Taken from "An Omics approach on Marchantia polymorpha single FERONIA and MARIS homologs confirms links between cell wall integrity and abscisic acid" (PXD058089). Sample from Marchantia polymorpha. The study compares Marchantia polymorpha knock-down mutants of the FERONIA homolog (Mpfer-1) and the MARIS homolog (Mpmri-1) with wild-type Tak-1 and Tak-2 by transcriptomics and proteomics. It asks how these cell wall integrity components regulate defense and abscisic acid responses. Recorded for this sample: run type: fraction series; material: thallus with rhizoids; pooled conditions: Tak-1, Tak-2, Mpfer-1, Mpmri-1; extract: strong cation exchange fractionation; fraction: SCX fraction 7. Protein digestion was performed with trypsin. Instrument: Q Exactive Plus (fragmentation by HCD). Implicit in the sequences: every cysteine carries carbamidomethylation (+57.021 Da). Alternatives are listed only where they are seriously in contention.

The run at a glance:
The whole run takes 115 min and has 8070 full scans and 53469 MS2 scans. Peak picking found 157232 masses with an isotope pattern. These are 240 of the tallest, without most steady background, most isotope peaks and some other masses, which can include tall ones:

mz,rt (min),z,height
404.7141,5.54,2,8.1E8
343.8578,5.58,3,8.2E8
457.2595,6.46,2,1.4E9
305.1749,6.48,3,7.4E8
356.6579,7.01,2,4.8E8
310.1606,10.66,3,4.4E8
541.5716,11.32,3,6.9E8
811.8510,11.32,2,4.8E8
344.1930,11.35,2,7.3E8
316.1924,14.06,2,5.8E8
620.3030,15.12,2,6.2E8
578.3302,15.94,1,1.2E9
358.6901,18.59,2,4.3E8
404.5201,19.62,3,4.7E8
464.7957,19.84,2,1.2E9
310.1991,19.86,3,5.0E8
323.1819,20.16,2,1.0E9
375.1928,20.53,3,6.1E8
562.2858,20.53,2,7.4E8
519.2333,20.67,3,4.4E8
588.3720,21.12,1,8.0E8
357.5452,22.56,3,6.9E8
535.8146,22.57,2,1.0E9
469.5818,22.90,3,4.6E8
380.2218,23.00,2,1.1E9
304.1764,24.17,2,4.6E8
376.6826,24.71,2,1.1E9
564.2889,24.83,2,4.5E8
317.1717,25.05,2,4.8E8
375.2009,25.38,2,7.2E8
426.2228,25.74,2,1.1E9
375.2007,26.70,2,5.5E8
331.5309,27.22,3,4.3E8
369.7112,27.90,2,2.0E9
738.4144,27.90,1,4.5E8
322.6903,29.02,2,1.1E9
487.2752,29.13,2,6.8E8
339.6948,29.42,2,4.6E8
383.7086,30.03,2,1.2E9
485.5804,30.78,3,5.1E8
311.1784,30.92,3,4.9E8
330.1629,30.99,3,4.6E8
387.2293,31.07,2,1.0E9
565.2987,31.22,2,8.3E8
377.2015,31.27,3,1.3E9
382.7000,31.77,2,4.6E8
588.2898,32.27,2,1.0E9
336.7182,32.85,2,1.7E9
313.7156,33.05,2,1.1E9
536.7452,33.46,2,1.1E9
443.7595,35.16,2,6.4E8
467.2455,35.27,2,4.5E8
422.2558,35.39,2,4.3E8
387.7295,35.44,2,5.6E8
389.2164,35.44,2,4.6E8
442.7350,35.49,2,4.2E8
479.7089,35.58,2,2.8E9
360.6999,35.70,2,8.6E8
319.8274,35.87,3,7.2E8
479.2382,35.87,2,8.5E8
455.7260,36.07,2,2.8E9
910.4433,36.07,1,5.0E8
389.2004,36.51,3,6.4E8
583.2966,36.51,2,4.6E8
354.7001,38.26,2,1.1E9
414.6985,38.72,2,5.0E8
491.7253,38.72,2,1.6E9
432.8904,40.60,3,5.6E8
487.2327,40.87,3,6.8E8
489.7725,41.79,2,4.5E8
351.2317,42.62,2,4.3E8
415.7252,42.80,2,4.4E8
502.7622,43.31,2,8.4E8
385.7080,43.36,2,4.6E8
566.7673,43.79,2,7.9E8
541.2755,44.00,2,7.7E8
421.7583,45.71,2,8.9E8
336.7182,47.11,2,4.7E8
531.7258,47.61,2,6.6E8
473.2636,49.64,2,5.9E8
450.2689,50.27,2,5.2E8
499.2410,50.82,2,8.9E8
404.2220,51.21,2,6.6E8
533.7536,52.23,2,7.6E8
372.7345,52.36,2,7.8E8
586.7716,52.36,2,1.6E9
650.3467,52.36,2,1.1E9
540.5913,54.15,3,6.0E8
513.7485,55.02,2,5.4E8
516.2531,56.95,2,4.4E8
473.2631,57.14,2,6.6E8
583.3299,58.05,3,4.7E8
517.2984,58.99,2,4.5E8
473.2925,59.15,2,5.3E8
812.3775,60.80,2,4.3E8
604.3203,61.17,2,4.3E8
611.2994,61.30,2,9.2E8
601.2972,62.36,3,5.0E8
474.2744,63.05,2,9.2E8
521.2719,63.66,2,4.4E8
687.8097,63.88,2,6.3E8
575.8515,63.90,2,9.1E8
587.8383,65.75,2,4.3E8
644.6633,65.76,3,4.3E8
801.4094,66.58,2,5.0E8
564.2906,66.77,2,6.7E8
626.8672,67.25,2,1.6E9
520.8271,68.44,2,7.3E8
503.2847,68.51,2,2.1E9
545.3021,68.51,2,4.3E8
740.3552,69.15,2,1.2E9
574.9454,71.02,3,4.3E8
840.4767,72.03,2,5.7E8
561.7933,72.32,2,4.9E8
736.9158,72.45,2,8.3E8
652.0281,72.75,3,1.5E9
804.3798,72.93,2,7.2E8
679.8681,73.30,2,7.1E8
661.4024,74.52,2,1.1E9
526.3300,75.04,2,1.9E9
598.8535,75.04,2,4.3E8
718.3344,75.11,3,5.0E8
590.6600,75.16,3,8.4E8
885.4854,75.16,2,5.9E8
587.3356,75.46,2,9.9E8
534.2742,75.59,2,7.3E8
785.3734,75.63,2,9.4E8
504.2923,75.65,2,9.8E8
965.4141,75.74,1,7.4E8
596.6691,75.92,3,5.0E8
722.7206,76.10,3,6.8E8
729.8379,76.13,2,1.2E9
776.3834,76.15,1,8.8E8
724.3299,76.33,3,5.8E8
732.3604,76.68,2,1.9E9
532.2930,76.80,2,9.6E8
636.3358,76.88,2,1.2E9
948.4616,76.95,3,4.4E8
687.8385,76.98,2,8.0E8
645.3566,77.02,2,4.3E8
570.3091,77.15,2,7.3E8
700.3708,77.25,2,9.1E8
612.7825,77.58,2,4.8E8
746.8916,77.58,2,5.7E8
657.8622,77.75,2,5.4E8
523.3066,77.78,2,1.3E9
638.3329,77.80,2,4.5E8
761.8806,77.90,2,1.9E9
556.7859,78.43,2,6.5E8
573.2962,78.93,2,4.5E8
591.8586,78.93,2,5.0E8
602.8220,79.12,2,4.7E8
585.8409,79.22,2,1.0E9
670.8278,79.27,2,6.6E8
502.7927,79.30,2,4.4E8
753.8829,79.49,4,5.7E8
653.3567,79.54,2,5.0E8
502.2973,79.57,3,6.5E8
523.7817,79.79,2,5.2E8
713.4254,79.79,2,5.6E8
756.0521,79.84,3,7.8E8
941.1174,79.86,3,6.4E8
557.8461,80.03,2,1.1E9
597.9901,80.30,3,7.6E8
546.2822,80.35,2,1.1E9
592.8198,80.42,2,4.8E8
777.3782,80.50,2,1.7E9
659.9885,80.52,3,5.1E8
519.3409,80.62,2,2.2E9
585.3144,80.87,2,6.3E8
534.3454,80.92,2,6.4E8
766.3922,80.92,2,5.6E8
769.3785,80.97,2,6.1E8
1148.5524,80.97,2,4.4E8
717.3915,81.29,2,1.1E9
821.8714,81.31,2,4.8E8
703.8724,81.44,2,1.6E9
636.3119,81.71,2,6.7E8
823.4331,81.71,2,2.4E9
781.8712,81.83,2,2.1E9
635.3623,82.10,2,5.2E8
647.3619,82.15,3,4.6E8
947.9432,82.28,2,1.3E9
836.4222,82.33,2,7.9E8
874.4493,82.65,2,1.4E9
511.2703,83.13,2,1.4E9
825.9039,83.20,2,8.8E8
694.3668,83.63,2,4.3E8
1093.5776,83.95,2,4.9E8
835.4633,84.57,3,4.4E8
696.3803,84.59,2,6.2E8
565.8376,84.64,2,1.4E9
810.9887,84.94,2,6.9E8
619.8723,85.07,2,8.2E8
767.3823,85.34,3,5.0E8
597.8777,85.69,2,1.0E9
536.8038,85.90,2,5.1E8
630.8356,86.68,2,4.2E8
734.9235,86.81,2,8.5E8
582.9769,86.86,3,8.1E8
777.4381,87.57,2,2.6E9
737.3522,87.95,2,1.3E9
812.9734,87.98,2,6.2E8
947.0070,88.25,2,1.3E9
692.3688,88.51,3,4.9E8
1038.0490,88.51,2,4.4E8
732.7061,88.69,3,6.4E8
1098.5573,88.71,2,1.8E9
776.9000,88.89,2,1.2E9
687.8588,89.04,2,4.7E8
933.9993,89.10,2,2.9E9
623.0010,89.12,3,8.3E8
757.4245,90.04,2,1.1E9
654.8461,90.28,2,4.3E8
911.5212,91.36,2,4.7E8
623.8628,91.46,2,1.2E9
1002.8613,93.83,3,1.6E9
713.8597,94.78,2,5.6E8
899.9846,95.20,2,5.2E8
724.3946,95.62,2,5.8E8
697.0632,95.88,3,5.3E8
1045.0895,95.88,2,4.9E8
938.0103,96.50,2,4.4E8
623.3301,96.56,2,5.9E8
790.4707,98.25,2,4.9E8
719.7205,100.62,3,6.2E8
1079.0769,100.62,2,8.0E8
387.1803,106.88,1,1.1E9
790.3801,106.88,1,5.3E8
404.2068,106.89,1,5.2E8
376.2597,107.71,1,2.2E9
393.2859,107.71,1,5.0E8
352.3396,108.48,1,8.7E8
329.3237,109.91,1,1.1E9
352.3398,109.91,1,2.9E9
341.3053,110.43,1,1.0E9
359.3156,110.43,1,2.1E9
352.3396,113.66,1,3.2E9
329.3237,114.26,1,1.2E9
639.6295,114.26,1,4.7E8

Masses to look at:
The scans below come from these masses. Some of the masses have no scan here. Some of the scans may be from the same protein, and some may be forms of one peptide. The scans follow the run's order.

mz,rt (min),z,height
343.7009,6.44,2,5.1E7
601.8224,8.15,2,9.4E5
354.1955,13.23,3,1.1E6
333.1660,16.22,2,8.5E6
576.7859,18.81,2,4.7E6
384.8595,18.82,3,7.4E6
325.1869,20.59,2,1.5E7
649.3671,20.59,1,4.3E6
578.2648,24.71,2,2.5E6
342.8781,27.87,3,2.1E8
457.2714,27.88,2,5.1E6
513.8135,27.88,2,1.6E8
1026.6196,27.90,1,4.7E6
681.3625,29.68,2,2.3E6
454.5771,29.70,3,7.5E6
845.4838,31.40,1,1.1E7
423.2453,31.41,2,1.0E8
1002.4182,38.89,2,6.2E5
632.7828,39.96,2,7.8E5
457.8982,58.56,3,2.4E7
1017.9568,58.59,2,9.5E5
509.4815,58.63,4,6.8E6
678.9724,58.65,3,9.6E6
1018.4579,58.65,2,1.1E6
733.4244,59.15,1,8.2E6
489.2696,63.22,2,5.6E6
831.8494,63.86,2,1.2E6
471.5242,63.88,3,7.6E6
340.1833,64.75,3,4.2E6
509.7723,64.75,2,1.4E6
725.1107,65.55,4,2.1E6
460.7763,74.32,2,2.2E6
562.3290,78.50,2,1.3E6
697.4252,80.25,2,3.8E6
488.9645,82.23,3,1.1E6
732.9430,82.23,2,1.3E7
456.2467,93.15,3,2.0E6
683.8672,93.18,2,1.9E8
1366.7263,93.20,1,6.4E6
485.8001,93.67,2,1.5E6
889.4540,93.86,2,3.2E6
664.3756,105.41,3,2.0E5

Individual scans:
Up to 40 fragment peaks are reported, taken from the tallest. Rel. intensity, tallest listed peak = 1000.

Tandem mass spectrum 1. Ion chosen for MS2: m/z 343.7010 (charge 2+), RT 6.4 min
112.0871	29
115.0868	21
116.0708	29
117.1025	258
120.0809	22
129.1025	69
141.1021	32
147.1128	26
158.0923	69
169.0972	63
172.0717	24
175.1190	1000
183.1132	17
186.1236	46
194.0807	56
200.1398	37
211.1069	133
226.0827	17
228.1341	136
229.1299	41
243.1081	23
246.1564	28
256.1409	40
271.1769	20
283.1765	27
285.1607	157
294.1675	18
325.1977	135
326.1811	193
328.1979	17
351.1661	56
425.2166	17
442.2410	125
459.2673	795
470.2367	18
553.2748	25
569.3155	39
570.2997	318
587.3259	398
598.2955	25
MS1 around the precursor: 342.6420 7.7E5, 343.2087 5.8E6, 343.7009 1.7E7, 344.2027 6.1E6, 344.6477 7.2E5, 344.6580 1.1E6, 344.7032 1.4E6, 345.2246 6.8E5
Likeliest peptide: no peptide assigned

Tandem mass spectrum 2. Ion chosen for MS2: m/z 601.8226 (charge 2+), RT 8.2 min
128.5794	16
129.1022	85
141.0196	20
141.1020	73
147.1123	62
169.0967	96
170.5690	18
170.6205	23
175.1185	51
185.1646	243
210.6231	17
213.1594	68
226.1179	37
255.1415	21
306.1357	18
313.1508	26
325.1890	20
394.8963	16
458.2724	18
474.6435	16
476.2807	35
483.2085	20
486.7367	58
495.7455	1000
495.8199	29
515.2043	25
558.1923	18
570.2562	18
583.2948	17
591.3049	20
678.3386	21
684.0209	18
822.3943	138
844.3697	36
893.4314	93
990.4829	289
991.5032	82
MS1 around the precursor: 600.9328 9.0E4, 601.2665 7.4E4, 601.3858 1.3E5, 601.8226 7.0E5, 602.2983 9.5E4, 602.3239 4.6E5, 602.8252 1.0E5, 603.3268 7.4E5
Likeliest peptide: VIPAGSSDGGSKK
Confidence: confident, 99%
Source protein: Small ribosomal subunit protein uS17 N-terminal domain-containing protein (AXG93_4003s1220, A0A176W922)
Fragment matches: 147.11 -> y1, 476.28 -> y5, 591.30 -> y6, 678.34 -> y7, 822.39 -> y9, 893.43 -> y10, 990.48 -> y11, 495.75 -> y11++, 213.16 -> b2, 129.10 -> y1-H2O, 458.27 -> y5-H2O, 486.74 -> y11-H2O++, 185.16 -> a2, 141.10 -> internal PA-CO, 169.10 -> internal PA, 226.12 -> internal PAG, 313.15 -> internal PAGS

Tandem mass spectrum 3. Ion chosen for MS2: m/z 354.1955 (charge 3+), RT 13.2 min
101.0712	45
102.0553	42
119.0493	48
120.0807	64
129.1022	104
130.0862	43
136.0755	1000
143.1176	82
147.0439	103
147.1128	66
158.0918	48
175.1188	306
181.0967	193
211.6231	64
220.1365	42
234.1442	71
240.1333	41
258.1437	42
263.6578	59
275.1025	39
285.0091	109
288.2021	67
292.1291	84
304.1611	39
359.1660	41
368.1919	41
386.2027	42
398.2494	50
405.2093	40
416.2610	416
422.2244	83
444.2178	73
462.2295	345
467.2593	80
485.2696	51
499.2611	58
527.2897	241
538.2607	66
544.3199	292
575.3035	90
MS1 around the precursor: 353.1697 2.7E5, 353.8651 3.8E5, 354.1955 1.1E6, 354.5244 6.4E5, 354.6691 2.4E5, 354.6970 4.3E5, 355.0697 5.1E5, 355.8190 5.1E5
Likeliest peptide: unknown

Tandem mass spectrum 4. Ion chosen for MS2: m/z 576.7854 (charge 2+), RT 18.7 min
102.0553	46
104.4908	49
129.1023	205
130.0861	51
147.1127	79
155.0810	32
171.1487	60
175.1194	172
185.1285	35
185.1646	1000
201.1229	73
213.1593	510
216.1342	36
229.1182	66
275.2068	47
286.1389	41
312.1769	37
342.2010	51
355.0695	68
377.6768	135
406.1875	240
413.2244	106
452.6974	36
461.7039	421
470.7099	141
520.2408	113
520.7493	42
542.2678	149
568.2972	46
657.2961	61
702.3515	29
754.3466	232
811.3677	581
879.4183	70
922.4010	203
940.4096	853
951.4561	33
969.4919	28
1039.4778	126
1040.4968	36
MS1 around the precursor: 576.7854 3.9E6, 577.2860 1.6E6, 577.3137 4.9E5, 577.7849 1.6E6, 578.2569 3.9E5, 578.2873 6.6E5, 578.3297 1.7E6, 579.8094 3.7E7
Likeliest peptide: IVEGPDETHR
Confidence: confident, 99%
Source protein: Uncharacterized protein (Mp_4g05880, A0AAF6B6T0)
Fragment matches: 175.12 -> y1, 312.18 -> y2, 413.22 -> y3, 542.27 -> y4, 657.30 -> y5, 754.35 -> y6, 377.68 -> y6++, 811.37 -> y7, 406.19 -> y7++, 940.41 -> y8, 470.71 -> y8++, 1039.48 -> y9, 520.24 -> y9++, 213.16 -> b2, 342.20 -> b3, 922.40 -> y8-H2O, 461.70 -> y8-H2O++, 185.16 -> a2, 155.08 -> internal GP, 201.12 -> internal VE-CO, 229.12 -> internal VE, 286.14 -> internal VEG, 102.06 -> imm(E)

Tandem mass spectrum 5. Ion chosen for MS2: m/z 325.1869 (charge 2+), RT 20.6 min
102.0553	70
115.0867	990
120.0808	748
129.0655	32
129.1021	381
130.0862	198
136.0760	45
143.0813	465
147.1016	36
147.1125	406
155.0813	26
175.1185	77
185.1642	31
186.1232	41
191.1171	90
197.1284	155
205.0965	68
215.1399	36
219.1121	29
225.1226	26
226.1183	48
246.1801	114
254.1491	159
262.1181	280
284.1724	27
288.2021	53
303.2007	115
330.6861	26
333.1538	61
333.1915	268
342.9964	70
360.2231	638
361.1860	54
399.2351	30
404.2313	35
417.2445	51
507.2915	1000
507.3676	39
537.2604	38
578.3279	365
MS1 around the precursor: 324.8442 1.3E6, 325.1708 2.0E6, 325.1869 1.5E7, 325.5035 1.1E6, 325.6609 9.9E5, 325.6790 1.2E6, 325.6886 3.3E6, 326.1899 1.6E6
Likeliest peptide: AAFGGVK
Confidence: confident, 99%
Source protein: Uncharacterized protein (MARPO_0465s0001, A0A2R6VYS1)
Fragment matches: 147.11 -> y1, 246.18 -> y2, 303.20 -> y3, 360.22 -> y4, 507.29 -> y5, 254.15 -> y5++, 578.33 -> y6, 143.08 -> b2, 129.10 -> y1-H2O, 130.09 -> y1-NH3, 115.09 -> a2, 191.12 -> internal AF-CO, 205.10 -> internal FG, 219.11 -> internal AF, 262.12 -> internal FGG, 333.15 -> internal AFGG, 361.19 -> internal FGGV, 120.08 -> imm(F)

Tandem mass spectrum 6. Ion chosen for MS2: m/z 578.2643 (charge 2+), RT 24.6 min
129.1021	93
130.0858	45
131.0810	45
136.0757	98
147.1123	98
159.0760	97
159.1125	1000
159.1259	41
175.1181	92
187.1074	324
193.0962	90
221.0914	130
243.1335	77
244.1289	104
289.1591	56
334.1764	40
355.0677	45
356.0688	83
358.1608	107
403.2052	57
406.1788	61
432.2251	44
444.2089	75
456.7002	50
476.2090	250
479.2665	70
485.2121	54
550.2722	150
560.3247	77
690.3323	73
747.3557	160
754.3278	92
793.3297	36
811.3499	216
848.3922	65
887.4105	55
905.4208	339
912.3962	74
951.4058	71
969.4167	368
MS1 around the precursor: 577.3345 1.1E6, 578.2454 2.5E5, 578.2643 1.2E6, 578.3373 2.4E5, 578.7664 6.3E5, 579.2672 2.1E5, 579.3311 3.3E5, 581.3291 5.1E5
Likeliest peptide: SVGTGGM(ox)FNNR
Confidence: confident, 99%
Source protein: Single-stranded DNA-binding protein (AXG93_1390s1230, A0A176W7U1)
Fragment matches: 175.12 -> y1, 289.16 -> y2, 403.21 -> y3, 550.27 -> y4, 754.33 -> y6, 811.35 -> y7, 406.18 -> y7++, 912.40 -> y8, 456.70 -> y8++, 969.42 -> y9, 485.21 -> y9++, 187.11 -> b2, 244.13 -> b3, 690.33 -> y6-CH4SO, 747.36 -> y7-CH4SO, 905.42 -> y9-CH4SO, 951.41 -> y9-H2O, 476.21 -> y9-H2O++, 159.11 -> a2, 131.08 -> internal GT-CO, 159.08 -> internal GT

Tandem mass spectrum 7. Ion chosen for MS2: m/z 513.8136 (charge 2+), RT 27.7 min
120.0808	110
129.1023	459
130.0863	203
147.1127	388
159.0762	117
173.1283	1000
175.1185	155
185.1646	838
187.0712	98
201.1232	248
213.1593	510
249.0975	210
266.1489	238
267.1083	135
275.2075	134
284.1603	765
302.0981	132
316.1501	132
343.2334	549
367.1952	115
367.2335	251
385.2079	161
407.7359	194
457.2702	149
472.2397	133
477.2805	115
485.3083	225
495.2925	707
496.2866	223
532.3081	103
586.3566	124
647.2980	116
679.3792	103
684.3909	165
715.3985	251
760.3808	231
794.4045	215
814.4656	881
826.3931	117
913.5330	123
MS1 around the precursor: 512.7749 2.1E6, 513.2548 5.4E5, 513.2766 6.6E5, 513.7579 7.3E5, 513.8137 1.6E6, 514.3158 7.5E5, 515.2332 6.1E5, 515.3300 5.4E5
Likeliest peptide: IVVEKDPVK
Confidence: confident, 99%
Source protein: Photosystem I P700 chlorophyll a apoprotein A1 (psaA, P06406)
Fragment matches: 147.11 -> y1, 343.23 -> y3, 586.36 -> y5, 715.40 -> y6, 814.47 -> y7, 407.74 -> y7++, 913.53 -> y8, 457.27 -> y8++, 213.16 -> b2, 684.39 -> b6, 129.10 -> y1-H2O, 130.09 -> y1-NH3, 185.16 -> a2, 472.24 -> internal VEKD

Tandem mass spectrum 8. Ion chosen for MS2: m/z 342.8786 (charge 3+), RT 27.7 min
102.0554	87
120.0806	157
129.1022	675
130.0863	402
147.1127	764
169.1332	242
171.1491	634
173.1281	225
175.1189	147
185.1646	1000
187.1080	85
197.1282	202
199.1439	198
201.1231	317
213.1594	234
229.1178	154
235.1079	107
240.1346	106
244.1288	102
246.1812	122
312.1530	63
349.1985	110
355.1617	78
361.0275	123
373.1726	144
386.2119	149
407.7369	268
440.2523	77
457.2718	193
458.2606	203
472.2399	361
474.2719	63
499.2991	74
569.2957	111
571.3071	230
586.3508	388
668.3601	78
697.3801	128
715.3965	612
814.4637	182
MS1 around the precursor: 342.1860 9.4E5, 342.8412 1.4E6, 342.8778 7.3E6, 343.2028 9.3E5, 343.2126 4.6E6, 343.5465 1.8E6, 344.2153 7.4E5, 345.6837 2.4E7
The same neutral mass as scan 7, at another charge and at about the same time. Shared peaks include scan 7's b2, y1, y5, y6, y7, y7++ and y8++.
Likeliest peptide: IVVEKDPVK
Confidence: confident, 99%
Source protein: Photosystem I P700 chlorophyll a apoprotein A1 (psaA, P06406)
Fragment matches: 147.11 -> y1, 246.18 -> y2, 458.26 -> y4, 586.35 -> y5, 715.40 -> y6, 814.46 -> y7, 407.74 -> y7++, 457.27 -> y8++, 213.16 -> b2, 129.10 -> y1-H2O, 130.09 -> y1-NH3, 440.25 -> y4-H2O, 349.20 -> y6-H2O++, 185.16 -> a2, 169.13 -> internal PV-CO, 171.15 -> internal VV-CO, 197.13 -> internal PV, 199.14 -> internal VV, 201.12 -> internal VE-CO, 229.12 -> internal VE, 244.13 -> internal KD, 312.15 -> internal DPV, 355.16 -> internal EKD-H2O, 373.17 -> internal EKD, 472.24 -> internal VEKD, 102.06 -> imm(E)

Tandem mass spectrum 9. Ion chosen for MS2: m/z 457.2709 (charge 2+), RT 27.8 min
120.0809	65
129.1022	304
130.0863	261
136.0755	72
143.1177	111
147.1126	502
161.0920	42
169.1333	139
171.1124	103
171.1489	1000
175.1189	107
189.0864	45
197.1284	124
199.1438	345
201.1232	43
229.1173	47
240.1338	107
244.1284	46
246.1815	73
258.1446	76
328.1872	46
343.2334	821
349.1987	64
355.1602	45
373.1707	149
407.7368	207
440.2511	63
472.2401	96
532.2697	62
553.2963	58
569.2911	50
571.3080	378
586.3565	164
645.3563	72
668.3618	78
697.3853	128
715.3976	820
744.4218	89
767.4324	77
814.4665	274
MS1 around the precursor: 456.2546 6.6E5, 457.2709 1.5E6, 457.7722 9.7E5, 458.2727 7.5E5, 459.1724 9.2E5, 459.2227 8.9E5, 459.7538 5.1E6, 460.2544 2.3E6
Against scan 7, the neutral mass is about 113.09 Da lighter. The two peak together, so the shorter may have broken off the longer in the ion source. The peaks in common include scan 7's y1, y3, y5, y6, y7 and y7++. Moved by the same mass: that scan's b6 to 571.31 (b5 here).
Likeliest peptide: VVEKDPVK
Confidence: confident, 99%
Source protein: Photosystem I P700 chlorophyll a apoprotein A1 (psaA, P06406)
Fragment matches: 147.11 -> y1, 246.18 -> y2, 343.23 -> y3, 586.36 -> y5, 715.40 -> y6, 814.47 -> y7, 407.74 -> y7++, 199.14 -> b2, 328.19 -> b3, 571.31 -> b5, 668.36 -> b6, 767.43 -> b7, 129.10 -> y1-H2O, 130.09 -> y1-NH3, 440.25 -> y4-H2O, 697.39 -> y6-H2O, 349.20 -> y6-H2O++, 553.30 -> b5-H2O, 171.15 -> a2, 169.13 -> internal PV-CO, 197.13 -> internal PV, 201.12 -> internal VE-CO, 229.12 -> internal VE, 240.13 -> internal EK-H2O, 244.13 -> internal KD, 258.14 -> internal EK, 355.16 -> internal EKD-H2O, 373.17 -> internal EKD, 472.24 -> internal VEKD

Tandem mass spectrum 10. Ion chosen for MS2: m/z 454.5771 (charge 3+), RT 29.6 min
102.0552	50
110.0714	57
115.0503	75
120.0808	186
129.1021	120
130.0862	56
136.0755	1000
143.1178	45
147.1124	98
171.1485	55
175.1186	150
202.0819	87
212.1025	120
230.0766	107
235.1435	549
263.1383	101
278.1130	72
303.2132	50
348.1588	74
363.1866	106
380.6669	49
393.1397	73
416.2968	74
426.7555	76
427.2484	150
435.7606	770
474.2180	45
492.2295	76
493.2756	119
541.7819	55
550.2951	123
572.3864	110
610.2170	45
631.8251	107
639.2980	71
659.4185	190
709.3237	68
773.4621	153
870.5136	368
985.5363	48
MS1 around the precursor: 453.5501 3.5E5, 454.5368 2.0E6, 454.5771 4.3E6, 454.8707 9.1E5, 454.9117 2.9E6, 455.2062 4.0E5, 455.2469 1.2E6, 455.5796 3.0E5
Likeliest peptide: VYNDPNSGVIKR
Confidence: confident, 99%
Source protein: Single-stranded DNA-binding protein (AXG93_1390s1230, A0A176W7U1)
Fragment matches: 175.12 -> y1, 303.21 -> y2, 416.30 -> y3, 572.39 -> y5, 659.42 -> y6, 773.46 -> y7, 870.51 -> y8, 435.76 -> y8++, 985.54 -> y9, 493.28 -> y9++, 550.30 -> y10++, 631.83 -> y11++, 263.14 -> b2, 426.76 -> y8-H2O++, 427.25 -> y8-NH3++, 541.78 -> y10-NH3++, 235.14 -> a2, 202.08 -> internal NS, 212.10 -> internal PN, 230.08 -> internal ND, 278.11 -> internal YN, 393.14 -> internal YND, 136.08 -> imm(Y)
Looks chimeric with: GGNDHEIFESEK (3+), giving 115.05 -> b2, 147.11 -> y1, 363.19 -> y3, 492.23 -> y4, 610.22 -> b6, 639.30 -> y5

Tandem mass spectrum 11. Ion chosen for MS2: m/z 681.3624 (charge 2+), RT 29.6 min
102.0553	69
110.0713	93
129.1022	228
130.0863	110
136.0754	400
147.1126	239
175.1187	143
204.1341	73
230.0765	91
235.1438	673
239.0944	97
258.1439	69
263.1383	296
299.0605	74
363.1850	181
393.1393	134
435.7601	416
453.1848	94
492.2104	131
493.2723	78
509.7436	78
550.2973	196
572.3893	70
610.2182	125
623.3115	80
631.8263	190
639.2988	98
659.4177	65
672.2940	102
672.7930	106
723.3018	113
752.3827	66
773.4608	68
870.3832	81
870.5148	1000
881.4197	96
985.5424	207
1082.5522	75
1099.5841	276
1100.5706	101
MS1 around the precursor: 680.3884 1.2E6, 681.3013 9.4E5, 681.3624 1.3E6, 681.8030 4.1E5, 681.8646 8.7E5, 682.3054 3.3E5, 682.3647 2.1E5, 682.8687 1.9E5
Same neutral mass as scan 10, at another charge and at about the same time. Recurring here: scan 10's y6, y7, y8, y8++, y9, y9++, y10++ and y11++.
Likeliest peptide: VYNDPNSGVIKR
Confidence: confident, 99%
Source protein: Single-stranded DNA-binding protein (AXG93_1390s1230, A0A176W7U1)
Fragment matches: 175.12 -> y1, 572.39 -> y5, 659.42 -> y6, 773.46 -> y7, 870.51 -> y8, 435.76 -> y8++, 985.54 -> y9, 493.27 -> y9++, 1099.58 -> y10, 550.30 -> y10++, 631.83 -> y11++, 263.14 -> b2, 492.21 -> b4, 1082.55 -> y10-NH3, 623.31 -> y11-NH3++, 235.14 -> a2, 230.08 -> internal ND, 393.14 -> internal YND, 136.08 -> imm(Y)
Looks chimeric with: GGNDHEIFESEK (2+), giving 147.11 -> y1, 363.19 -> y3, 610.22 -> b6, 639.30 -> y5, 723.30 -> b7, 752.38 -> y6, 881.42 -> y7

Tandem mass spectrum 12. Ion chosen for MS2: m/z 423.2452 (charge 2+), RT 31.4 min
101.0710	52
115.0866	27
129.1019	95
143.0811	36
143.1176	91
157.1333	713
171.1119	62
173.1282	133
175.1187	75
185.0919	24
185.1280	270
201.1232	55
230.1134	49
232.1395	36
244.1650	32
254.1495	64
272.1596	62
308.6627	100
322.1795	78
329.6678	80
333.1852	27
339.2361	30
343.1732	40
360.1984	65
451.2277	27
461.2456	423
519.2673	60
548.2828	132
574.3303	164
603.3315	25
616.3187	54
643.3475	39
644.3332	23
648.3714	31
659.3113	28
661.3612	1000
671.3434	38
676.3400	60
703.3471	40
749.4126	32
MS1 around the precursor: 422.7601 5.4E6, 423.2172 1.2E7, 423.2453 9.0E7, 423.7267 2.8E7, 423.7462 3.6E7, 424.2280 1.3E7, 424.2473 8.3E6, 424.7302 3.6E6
Likeliest peptide: ALSITQGR
Confidence: confident, 99%
Source protein: Photosystem I P700 chlorophyll a apoprotein A1 (psaA, P06406)
Fragment matches: 175.12 -> y1, 232.14 -> y2, 360.20 -> y3, 461.25 -> y4, 574.33 -> y5, 661.36 -> y6, 185.13 -> b2, 272.16 -> b3, 343.17 -> y3-NH3, 643.35 -> y6-H2O, 644.33 -> y6-NH3, 322.18 -> y6-H2O++, 254.15 -> b3-H2O, 157.13 -> a2, 244.17 -> a3, 173.13 -> internal LS-CO, 201.12 -> internal LS, 230.11 -> internal TQ, 101.07 -> imm(Q)

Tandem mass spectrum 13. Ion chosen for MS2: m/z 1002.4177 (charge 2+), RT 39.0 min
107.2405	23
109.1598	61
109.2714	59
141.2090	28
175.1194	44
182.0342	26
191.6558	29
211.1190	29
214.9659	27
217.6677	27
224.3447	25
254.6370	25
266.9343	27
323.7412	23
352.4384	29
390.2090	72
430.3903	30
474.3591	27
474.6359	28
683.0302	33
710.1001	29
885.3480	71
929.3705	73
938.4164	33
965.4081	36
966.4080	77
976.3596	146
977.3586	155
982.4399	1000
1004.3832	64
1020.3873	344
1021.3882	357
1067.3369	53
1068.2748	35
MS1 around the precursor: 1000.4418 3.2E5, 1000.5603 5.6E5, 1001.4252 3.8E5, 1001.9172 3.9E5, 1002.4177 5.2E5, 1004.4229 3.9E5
Likeliest peptide: unknown

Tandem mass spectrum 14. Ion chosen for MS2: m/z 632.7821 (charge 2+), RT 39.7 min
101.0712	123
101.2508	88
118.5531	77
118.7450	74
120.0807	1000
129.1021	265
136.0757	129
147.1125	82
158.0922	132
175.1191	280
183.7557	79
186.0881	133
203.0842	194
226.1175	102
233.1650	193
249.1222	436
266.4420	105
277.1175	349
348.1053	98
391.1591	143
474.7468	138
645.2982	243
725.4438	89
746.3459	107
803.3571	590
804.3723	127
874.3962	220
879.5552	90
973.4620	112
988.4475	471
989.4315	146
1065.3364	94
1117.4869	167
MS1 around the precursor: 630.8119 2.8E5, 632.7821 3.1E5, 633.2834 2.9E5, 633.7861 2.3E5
Likeliest peptide: FENAGTGYYSR
Confidence: confident, 99%
Source protein: Uncharacterized protein (Mp_4g05880, A0AAF6B6T0)
Fragment matches: 175.12 -> y1, 645.30 -> y5, 746.35 -> y6, 803.36 -> y7, 874.40 -> y8, 988.45 -> y9, 1117.49 -> y10, 277.12 -> b2, 391.16 -> b3, 158.09 -> y1-NH3, 249.12 -> a2, 186.09 -> internal NA, 120.08 -> imm(F), 136.08 -> imm(Y)

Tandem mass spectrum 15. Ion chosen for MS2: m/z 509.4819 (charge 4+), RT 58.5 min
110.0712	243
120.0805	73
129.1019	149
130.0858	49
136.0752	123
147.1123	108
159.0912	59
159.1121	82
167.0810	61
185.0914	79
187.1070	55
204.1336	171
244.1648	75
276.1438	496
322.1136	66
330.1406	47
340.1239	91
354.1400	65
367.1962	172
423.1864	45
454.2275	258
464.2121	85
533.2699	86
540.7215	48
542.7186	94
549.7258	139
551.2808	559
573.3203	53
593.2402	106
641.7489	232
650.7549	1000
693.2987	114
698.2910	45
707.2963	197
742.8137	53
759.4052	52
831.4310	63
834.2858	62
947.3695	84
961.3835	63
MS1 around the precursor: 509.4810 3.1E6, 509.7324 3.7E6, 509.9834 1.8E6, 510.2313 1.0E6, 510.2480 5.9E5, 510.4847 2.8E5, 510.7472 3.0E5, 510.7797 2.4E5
Likeliest peptide: DSHSDEYLHTDLAPSYGK
Confidence: confident, 99%
Source protein: Uncharacterized protein (MARPO_0465s0001, A0A2R6VYS1)
Fragment matches: 147.11 -> y1, 204.13 -> y2, 367.20 -> y3, 454.23 -> y4, 551.28 -> y5, 276.14 -> y5++, 340.12 -> b3, 834.29 -> b7, 947.37 -> b8, 542.72 -> b9++, 593.24 -> b10++, 650.75 -> b11++, 707.30 -> b12++, 742.81 -> b13++, 129.10 -> y1-H2O, 130.09 -> y1-NH3, 187.11 -> y2-NH3, 533.27 -> y5-H2O, 322.11 -> b3-H2O, 641.75 -> b11-H2O++, 698.29 -> b12-H2O++, 167.08 -> internal PS-H2O, 185.09 -> internal PS, 354.14 -> internal HTD, 110.07 -> imm(H), 136.08 -> imm(Y)

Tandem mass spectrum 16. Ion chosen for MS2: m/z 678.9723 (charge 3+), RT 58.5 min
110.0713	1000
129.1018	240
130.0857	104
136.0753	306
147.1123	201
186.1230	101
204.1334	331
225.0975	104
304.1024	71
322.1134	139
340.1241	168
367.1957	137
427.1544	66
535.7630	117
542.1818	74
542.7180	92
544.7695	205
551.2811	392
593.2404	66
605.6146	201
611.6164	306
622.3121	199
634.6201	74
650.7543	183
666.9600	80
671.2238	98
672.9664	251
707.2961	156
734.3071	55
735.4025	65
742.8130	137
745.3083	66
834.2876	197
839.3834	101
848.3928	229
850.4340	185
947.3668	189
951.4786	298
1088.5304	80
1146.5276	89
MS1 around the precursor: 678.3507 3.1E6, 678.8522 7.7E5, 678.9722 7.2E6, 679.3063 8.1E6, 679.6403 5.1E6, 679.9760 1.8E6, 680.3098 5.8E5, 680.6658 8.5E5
Same neutral mass as scan 15, at another charge and at about the same time. Shared peaks include that scan's b10++, b11++, b12++, b13++, y1, y2, y3 and y5.
Likeliest peptide: DSHSDEYLHTDLAPSYGK
Confidence: confident, 99%
Source protein: Uncharacterized protein (MARPO_0465s0001, A0A2R6VYS1)
Fragment matches: 147.11 -> y1, 204.13 -> y2, 367.20 -> y3, 551.28 -> y5, 622.31 -> y6, 735.40 -> y7, 850.43 -> y8, 951.48 -> y9, 1088.53 -> y10, 544.77 -> y10++, 848.39 -> y15++, 611.62 -> y16+++, 340.12 -> b3, 427.15 -> b4, 542.18 -> b5, 671.22 -> b6, 834.29 -> b7, 947.37 -> b8, 542.72 -> b9++, 593.24 -> b10++, 650.75 -> b11++, 707.30 -> b12++, 742.81 -> b13++, 129.10 -> y1-H2O, 130.09 -> y1-NH3, 186.12 -> y2-H2O, 535.76 -> y10-H2O++, 839.38 -> y15-H2O++, 322.11 -> b3-H2O, 672.97 -> parent-H2O+++, 225.10 -> internal SH, 110.07 -> imm(H), 136.08 -> imm(Y)

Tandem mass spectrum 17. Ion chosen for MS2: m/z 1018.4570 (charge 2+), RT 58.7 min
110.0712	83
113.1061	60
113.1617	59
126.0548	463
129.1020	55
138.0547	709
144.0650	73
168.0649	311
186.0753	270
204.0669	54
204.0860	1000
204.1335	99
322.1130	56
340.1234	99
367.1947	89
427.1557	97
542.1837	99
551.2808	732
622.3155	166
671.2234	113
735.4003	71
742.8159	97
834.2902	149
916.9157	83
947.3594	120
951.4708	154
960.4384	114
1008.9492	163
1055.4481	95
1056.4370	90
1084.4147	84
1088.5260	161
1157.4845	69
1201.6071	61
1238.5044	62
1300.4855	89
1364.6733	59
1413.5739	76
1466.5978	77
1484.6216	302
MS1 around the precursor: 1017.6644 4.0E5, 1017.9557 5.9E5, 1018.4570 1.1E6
Likeliest peptide: DSHSDEYLHTDLAPSYGK with an M+1 precursor
Confidence: confident, 99%
Source protein: Uncharacterized protein (MARPO_0465s0001, A0A2R6VYS1)
Fragment matches: 204.13 -> y2, 367.19 -> y3, 551.28 -> y5, 622.32 -> y6, 735.40 -> y7, 951.47 -> y9, 1088.53 -> y10, 1201.61 -> y11, 1364.67 -> y12, 916.92 -> y16++, 960.44 -> y17++, 340.12 -> b3, 427.16 -> b4, 542.18 -> b5, 671.22 -> b6, 834.29 -> b7, 947.36 -> b8, 1084.41 -> b9, 1300.49 -> b11, 1413.57 -> b12, 1484.62 -> b13, 742.82 -> b13++, 129.10 -> y1-H2O, 322.11 -> b3-H2O, 1466.60 -> b13-H2O, 1056.44 -> a9, 1008.95 -> parent-H2O++, 110.07 -> imm(H)

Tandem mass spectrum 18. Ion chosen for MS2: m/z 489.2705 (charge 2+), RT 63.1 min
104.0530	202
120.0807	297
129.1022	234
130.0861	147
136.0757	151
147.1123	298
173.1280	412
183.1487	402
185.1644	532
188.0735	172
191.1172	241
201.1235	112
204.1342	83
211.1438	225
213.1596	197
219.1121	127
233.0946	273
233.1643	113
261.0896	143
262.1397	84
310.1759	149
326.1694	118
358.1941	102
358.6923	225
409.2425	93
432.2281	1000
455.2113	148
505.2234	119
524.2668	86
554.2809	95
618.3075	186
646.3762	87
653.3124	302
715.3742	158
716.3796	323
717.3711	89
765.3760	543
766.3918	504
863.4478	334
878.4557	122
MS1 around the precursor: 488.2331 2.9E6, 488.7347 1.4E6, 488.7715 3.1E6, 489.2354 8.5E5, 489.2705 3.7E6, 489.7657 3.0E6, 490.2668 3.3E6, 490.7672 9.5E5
Likeliest peptide: VLFLQDDK
Confidence: confident, 99%
Source protein: Uncharacterized protein (MARPO_0465s0001, A0A2R6VYS1)
Fragment matches: 147.11 -> y1, 262.14 -> y2, 505.22 -> y4, 618.31 -> y5, 765.38 -> y6, 878.46 -> y7, 213.16 -> b2, 129.10 -> y1-H2O, 130.09 -> y1-NH3, 185.16 -> a2, 120.08 -> imm(F)

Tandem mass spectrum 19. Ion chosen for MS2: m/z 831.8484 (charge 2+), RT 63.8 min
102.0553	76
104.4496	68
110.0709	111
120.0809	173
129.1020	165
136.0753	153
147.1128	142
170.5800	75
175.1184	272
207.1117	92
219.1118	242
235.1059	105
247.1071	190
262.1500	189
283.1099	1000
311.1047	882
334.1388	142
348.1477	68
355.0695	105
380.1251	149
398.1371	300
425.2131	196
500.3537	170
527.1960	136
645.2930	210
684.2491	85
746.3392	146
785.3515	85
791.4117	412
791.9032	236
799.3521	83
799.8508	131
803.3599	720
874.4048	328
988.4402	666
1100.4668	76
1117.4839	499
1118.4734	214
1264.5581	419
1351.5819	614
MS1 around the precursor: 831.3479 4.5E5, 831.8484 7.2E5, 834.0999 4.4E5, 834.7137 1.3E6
Likeliest peptide: M(ox)YSFENAGTGYYSR with an M+1 precursor
Confidence: confident, 99%
Source protein: Uncharacterized protein (Mp_4g05880, A0AAF6B6T0)
Fragment matches: 175.12 -> y1, 262.15 -> y2, 425.21 -> y3, 645.29 -> y5, 746.34 -> y6, 803.36 -> y7, 874.40 -> y8, 988.44 -> y9, 1117.48 -> y10, 1264.56 -> y11, 1351.58 -> y12, 311.10 -> b2, 398.14 -> b3, 785.35 -> y7-H2O, 1100.47 -> y10-NH3, 247.11 -> b2-CH4SO, 334.14 -> b3-CH4SO, 380.13 -> b3-H2O, 527.20 -> b4-H2O, 283.11 -> a2, 207.11 -> internal SF-CO, 235.11 -> internal SF, 102.06 -> imm(E), 120.08 -> imm(F), 136.08 -> imm(Y)

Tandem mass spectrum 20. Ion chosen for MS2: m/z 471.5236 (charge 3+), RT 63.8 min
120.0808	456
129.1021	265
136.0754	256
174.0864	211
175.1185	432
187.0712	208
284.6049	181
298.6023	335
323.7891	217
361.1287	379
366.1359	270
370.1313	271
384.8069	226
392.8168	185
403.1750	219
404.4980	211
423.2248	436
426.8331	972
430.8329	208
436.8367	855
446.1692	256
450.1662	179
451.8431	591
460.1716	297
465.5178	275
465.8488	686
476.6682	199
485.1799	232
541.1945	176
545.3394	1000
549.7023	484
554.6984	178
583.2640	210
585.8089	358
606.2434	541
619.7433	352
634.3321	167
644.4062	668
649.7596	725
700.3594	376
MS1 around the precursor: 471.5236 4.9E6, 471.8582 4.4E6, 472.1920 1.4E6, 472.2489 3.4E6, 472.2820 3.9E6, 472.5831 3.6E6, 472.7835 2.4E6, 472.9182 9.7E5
Likeliest peptide: unassigned

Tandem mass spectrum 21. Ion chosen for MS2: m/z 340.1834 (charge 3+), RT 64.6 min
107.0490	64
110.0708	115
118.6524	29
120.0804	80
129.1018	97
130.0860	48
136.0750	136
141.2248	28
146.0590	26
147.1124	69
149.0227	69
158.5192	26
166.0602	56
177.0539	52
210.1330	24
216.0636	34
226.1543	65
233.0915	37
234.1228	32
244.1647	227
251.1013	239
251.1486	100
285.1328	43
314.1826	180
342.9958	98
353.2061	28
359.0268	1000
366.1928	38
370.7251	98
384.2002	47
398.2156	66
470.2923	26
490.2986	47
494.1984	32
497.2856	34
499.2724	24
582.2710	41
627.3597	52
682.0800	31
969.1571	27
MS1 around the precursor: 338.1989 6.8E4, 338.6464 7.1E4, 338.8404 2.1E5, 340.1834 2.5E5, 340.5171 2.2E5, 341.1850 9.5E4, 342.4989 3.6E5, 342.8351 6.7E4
Likeliest peptide: DYLHFVPK
Confidence: confident, 99%
Source protein: Small ribosomal subunit protein uS17 N-terminal domain-containing protein (AXG93_4003s1220, A0A176W922)
Fragment matches: 147.11 -> y1, 244.16 -> y2, 490.30 -> y4, 627.36 -> y5, 314.18 -> y5++, 370.73 -> y6++, 129.10 -> y1-H2O, 130.09 -> y1-NH3, 226.15 -> y2-H2O, 251.10 -> a2, 384.20 -> internal HFV, 398.22 -> internal LHF, 497.29 -> internal LHFV, 110.07 -> imm(H), 120.08 -> imm(F), 136.08 -> imm(Y)

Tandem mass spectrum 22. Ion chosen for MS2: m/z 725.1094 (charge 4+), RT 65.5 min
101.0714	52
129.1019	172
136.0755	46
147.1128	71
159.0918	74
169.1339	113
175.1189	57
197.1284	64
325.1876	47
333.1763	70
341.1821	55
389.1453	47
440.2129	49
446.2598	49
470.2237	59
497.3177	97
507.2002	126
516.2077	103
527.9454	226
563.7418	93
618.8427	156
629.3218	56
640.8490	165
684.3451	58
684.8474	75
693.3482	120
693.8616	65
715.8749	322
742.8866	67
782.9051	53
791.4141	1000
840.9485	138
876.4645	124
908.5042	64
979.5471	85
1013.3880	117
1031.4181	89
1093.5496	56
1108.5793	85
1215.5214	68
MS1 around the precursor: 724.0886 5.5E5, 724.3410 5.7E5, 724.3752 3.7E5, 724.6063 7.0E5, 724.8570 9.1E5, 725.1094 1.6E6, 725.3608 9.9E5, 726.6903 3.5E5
Likeliest peptide: not identified

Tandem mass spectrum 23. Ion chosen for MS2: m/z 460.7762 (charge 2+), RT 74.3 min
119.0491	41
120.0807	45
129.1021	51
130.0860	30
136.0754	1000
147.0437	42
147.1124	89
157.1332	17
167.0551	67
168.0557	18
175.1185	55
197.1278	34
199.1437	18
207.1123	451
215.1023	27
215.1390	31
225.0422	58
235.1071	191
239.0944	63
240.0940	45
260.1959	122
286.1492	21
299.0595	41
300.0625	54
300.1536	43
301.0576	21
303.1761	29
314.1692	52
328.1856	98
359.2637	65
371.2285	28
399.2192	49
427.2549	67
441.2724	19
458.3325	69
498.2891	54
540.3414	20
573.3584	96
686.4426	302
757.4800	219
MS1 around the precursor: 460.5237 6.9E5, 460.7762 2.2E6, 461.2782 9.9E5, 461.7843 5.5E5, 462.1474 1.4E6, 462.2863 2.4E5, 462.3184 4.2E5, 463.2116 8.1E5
Likeliest peptide: YALDVVLK
Confidence: confident, 99%
Source protein: D-2-hydroxyglutarate dehydrogenase (Mp_1g03130, A0AAF6AKZ4)
Fragment matches: 147.11 -> y1, 260.20 -> y2, 359.26 -> y3, 458.33 -> y4, 573.36 -> y5, 686.44 -> y6, 757.48 -> y7, 235.11 -> b2, 129.10 -> y1-H2O, 130.09 -> y1-NH3, 207.11 -> a2, 199.14 -> internal VV, 215.10 -> internal DV, 300.15 -> internal ALD, 314.17 -> internal DVV, 328.19 -> internal LDV, 427.25 -> internal LDVV, 136.08 -> imm(Y)

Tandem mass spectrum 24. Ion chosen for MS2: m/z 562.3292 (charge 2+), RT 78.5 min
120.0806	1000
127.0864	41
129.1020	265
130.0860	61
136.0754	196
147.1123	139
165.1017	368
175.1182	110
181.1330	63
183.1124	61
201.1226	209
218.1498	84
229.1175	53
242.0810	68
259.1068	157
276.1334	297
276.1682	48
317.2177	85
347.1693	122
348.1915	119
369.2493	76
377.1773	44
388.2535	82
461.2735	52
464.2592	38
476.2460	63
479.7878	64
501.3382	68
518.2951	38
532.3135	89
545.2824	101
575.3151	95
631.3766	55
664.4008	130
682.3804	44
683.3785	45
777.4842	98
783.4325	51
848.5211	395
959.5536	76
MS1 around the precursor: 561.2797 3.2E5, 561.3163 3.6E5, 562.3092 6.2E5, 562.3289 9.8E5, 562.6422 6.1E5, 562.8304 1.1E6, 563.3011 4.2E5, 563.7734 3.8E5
Likeliest peptide: FQALYLAVAK
Confidence: confident, 99%
Source protein: Uncharacterized protein (Mp_4g05880, A0AAF6B6T0)
Fragment matches: 147.11 -> y1, 218.15 -> y2, 317.22 -> y3, 388.25 -> y4, 501.34 -> y5, 664.40 -> y6, 777.48 -> y7, 848.52 -> y8, 276.13 -> b2, 347.17 -> b3, 129.10 -> y1-H2O, 130.09 -> y1-NH3, 201.12 -> y2-NH3, 259.11 -> b2-NH3, 348.19 -> internal ALY, 461.27 -> internal ALYL, 476.25 -> internal QALY, 120.08 -> imm(F), 136.08 -> imm(Y)

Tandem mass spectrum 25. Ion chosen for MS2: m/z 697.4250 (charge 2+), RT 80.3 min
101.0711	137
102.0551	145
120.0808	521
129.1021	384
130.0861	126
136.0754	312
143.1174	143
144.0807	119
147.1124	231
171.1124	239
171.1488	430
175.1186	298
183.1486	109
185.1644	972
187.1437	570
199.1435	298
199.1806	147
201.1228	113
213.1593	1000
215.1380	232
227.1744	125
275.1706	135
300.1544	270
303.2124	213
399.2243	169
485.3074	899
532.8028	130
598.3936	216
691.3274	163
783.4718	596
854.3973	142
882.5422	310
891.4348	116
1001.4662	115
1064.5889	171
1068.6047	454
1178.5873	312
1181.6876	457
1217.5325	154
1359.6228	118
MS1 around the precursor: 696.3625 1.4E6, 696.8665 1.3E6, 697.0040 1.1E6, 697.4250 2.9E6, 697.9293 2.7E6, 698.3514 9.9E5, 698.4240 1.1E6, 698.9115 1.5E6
Likeliest peptide: IVLGEVGQLPIQK
Confidence: confident, 99%
Source protein: Single-stranded DNA-binding protein (AXG93_1390s1230, A0A176W7U1)
Fragment matches: 147.11 -> y1, 275.17 -> y2, 485.31 -> y4, 598.39 -> y5, 783.47 -> y7, 882.54 -> y8, 1068.60 -> y10, 1181.69 -> y11, 213.16 -> b2, 129.10 -> y1-H2O, 130.09 -> y1-NH3, 185.16 -> a2, 143.12 -> internal LG-CO, 171.11 -> internal LG, 300.15 -> internal LGE, 399.22 -> internal VLGE, 101.07 -> imm(Q), 102.06 -> imm(E)

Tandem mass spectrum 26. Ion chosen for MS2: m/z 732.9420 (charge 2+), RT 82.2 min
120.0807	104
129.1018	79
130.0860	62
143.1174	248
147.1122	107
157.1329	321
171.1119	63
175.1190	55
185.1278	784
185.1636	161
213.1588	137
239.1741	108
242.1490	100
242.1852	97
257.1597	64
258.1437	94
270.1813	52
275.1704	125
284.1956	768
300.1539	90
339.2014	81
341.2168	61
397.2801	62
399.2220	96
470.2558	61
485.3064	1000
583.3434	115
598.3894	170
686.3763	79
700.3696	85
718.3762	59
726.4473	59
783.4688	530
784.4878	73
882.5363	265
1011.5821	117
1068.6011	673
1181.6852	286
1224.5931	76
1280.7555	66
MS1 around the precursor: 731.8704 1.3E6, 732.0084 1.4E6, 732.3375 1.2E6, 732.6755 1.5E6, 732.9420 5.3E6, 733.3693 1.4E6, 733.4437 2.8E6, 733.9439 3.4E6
Compared with scan 25, the neutral mass is about 71.03 Da heavier. Shared peaks include that scan's y1, y2, y4, y5, y7, y8, y10 and y11. Shifted by that mass: scan 25's b2 to 284.20 (b3 here).
Likeliest peptide: AIVLGEVGQLPIQK
Confidence: confident, 99%
Source protein: Single-stranded DNA-binding protein (AXG93_1390s1230, A0A176W7U1)
Fragment matches: 147.11 -> y1, 275.17 -> y2, 485.31 -> y4, 598.39 -> y5, 726.45 -> y6, 783.47 -> y7, 882.54 -> y8, 1011.58 -> y9, 1068.60 -> y10, 1181.69 -> y11, 1280.76 -> y12, 185.13 -> b2, 284.20 -> b3, 397.28 -> b4, 583.34 -> b6, 129.10 -> y1-H2O, 130.09 -> y1-NH3, 257.16 -> y2-H2O, 258.14 -> y2-NH3, 157.13 -> a2, 143.12 -> internal LG-CO, 171.11 -> internal LG, 185.16 -> internal IV-CO, 213.16 -> internal IV, 242.15 -> internal QL, 270.18 -> internal VLG, 300.15 -> internal LGE, 339.20 -> internal QLP, 399.22 -> internal VLGE

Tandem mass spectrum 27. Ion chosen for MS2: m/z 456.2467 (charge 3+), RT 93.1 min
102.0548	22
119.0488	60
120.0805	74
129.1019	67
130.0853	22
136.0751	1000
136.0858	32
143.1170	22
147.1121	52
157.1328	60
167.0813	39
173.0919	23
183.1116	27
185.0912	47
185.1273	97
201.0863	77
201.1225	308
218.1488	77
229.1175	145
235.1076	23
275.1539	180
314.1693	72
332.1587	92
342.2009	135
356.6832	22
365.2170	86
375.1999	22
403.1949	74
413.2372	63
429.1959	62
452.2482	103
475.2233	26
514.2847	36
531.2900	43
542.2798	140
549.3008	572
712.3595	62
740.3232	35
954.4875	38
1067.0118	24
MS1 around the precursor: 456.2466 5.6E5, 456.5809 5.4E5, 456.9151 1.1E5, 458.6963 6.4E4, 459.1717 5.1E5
Likeliest peptide: DLLAELYPSFAK
Confidence: confident, 99%
Source protein: Photosystem I P700 chlorophyll a apoprotein A1 (psaA, P06406)
Fragment matches: 147.11 -> y1, 218.15 -> y2, 365.22 -> y3, 183.11 -> y3++, 452.25 -> y4, 549.30 -> y5, 275.15 -> y5++, 712.36 -> y6, 356.68 -> y6++, 954.49 -> y8, 229.12 -> b2, 342.20 -> b3, 413.24 -> b4, 542.28 -> b5, 129.10 -> y1-H2O, 130.09 -> y1-NH3, 531.29 -> y5-H2O, 201.12 -> a2, 514.28 -> a5, 157.13 -> internal LA-CO, 167.08 -> internal PS-H2O, 173.09 -> internal AE-CO, 185.09 -> internal PS, 185.13 -> internal LA, 201.09 -> internal AE, 235.11 -> internal SF, 314.17 -> internal LAE, 332.16 -> internal PSF, 403.19 -> internal PSFA, 102.05 -> imm(E), 120.08 -> imm(F), 136.08 -> imm(Y)

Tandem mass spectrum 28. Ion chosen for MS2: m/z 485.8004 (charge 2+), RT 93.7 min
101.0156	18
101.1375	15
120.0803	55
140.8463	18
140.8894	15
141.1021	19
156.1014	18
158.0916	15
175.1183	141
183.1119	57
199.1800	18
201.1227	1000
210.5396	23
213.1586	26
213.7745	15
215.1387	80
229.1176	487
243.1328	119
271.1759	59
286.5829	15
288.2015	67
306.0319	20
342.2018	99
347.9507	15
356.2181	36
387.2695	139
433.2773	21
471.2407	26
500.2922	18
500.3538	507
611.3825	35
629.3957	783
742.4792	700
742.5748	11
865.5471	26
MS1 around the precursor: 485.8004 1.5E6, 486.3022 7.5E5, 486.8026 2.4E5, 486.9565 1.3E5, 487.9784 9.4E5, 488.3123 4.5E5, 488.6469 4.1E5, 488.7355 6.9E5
Likeliest peptide: DLLELVLR
Confidence: confident, 99%
Source protein: Uncharacterized protein (Mp_4g05880, A0AAF6B6T0)
Fragment matches: 175.12 -> y1, 288.20 -> y2, 387.27 -> y3, 500.35 -> y4, 629.40 -> y5, 742.48 -> y6, 229.12 -> b2, 342.20 -> b3, 471.24 -> b4, 158.09 -> y1-NH3, 271.18 -> y2-NH3, 611.38 -> y5-H2O, 201.12 -> a2, 213.16 -> internal LV, 215.14 -> internal LE-CO, 243.13 -> internal LE, 356.22 -> internal LLE

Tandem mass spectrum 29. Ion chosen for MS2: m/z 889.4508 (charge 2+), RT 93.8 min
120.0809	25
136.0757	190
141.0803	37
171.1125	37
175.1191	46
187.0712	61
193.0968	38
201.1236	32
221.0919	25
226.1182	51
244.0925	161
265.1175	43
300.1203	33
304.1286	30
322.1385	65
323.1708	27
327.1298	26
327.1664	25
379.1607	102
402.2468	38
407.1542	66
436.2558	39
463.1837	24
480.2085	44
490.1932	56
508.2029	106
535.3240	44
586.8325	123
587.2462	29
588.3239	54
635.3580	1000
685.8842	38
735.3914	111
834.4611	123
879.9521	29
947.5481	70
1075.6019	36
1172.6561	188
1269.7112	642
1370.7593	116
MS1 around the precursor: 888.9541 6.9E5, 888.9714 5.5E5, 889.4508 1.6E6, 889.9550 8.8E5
Likeliest peptide: DAGYTPPQIVFWNLR with an M+1 precursor
Confidence: probable, 90%
Source protein: Uncharacterized protein (Mp_4g05880, A0AAF6B6T0)
Fragment matches: 175.12 -> y1, 402.25 -> y3, 588.32 -> y4, 735.39 -> y5, 834.46 -> y6, 947.55 -> y7, 1075.60 -> y8, 1172.66 -> y9, 586.83 -> y9++, 1269.71 -> y10, 635.36 -> y10++, 1370.76 -> y11, 685.88 -> y11++, 187.07 -> b2, 244.09 -> b3, 407.15 -> b4, 508.20 -> b5, 490.19 -> b5-H2O, 587.25 -> b6-H2O, 379.16 -> a4, 480.21 -> a5, 879.95 -> parent-H2O++, 193.10 -> internal GY-CO, 221.09 -> internal GY, 226.12 -> internal PQ, 265.12 -> internal YT, 304.13 -> internal GYT-H2O, 322.14 -> internal GYT, 323.17 -> internal PPQ, 436.26 -> internal PPQI, 535.32 -> internal PPQIV, 120.08 -> imm(F), 136.08 -> imm(Y)

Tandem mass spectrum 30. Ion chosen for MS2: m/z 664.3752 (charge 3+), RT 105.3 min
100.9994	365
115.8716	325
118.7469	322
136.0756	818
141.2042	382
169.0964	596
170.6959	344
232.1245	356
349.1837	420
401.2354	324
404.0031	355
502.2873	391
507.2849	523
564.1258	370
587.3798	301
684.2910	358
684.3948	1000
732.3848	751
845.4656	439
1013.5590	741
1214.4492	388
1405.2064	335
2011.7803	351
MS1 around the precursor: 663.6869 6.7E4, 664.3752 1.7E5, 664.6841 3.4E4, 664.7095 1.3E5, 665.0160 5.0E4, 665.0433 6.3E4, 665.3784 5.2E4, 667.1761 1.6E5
Likeliest peptide: unidentified

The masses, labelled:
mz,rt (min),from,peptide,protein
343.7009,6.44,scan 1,no label,-
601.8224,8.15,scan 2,VIPAGSSDGGSKK,Small ribosomal subunit protein uS17 N-terminal domain-containing protein (A0A176W922)
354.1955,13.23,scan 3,no label,-
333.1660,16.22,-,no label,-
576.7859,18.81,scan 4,IVEGPDETHR,Uncharacterized protein (A0AAF6B6T0)
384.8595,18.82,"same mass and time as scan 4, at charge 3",IVEGPDETHR,Uncharacterized protein (A0AAF6B6T0)
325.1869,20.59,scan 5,AAFGGVK,Uncharacterized protein (A0A2R6VYS1)
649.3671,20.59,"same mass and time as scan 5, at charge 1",AAFGGVK,Uncharacterized protein (A0A2R6VYS1)
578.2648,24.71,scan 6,SVGTGGM(ox)FNNR,Single-stranded DNA-binding protein (A0A176W7U1)
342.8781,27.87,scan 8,IVVEKDPVK,psaA
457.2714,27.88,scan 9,VVEKDPVK,psaA
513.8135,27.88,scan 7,IVVEKDPVK,psaA
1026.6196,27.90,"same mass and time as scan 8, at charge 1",IVVEKDPVK,psaA
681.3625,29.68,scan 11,VYNDPNSGVIKR,Single-stranded DNA-binding protein (A0A176W7U1)
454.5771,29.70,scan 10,VYNDPNSGVIKR,Single-stranded DNA-binding protein (A0A176W7U1)
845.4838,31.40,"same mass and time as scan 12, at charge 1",ALSITQGR,psaA
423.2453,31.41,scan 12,ALSITQGR,psaA
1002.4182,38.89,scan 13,no label,-
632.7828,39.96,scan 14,FENAGTGYYSR,Uncharacterized protein (A0AAF6B6T0)
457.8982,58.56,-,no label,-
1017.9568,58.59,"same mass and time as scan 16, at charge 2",DSHSDEYLHTDLAPSYGK,Uncharacterized protein (A0A2R6VYS1)
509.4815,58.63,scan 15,DSHSDEYLHTDLAPSYGK,Uncharacterized protein (A0A2R6VYS1)
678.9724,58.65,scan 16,DSHSDEYLHTDLAPSYGK,Uncharacterized protein (A0A2R6VYS1)
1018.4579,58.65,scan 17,DSHSDEYLHTDLAPSYGK with an M+1 precursor,Uncharacterized protein (A0A2R6VYS1)
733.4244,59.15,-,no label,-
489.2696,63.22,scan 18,VLFLQDDK,Uncharacterized protein (A0A2R6VYS1)
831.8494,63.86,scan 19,M(ox)YSFENAGTGYYSR with an M+1 precursor,Uncharacterized protein (A0AAF6B6T0)
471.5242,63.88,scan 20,no label,-
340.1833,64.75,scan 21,DYLHFVPK,Small ribosomal subunit protein uS17 N-terminal domain-containing protein (A0A176W922)
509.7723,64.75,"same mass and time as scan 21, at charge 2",DYLHFVPK,Small ribosomal subunit protein uS17 N-terminal domain-containing protein (A0A176W922)
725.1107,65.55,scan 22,no label,-
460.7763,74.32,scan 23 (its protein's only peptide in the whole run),YALDVVLK,D-2-hydroxyglutarate dehydrogenase (A0AAF6AKZ4) (rests on one peptide)
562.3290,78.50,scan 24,FQALYLAVAK,Uncharacterized protein (A0AAF6B6T0)
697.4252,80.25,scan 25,IVLGEVGQLPIQK,Single-stranded DNA-binding protein (A0A176W7U1)
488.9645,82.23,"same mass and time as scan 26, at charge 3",AIVLGEVGQLPIQK,Single-stranded DNA-binding protein (A0A176W7U1)
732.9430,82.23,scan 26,AIVLGEVGQLPIQK,Single-stranded DNA-binding protein (A0A176W7U1)
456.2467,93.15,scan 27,DLLAELYPSFAK,psaA
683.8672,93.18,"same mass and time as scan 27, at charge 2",DLLAELYPSFAK,psaA
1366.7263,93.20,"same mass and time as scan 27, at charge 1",DLLAELYPSFAK,psaA
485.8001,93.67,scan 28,DLLELVLR,Uncharacterized protein (A0AAF6B6T0)
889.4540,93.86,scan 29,DAGYTPPQIVFWNLR with an M+1 precursor,Uncharacterized protein (A0AAF6B6T0)
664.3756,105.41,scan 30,no label,-

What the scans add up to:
- Scans 2 and 21: 2 peptides of Small ribosomal subunit protein uS17 N-terminal domain-containing protein (AXG93_4003s1220, A0A176W922). These scans cover residues 90-97 and 143-155 of its 160 residues.
- Scans 4, 14, 19, 24, 28 and 29: 6 peptides of Uncharacterized protein (Mp_4g05880, A0AAF6B6T0). These scans cover residues 165-182, 229-242, 302-311 and 624-638 of its 695 residues.
- Scans 5, 15, 16, 17 and 18: 3 peptides of Uncharacterized protein (MARPO_0465s0001, A0A2R6VYS1). These scans cover residues 10-16, 34-51 and 215-222 of its 261 residues.
- Scans 6, 10, 11, 25 and 26: 4 peptides of Single-stranded DNA-binding protein (AXG93_1390s1230, A0A176W7U1). These scans cover residues 112-125, 137-147 and 200-211 of its 261 residues.
- Scans 7, 8, 9, 12 and 27: 4 peptides of Photosystem I P700 chlorophyll a apoprotein A1 (psaA, P06406). These scans cover residues 12-20, 245-256 and 716-723 of its 750 residues.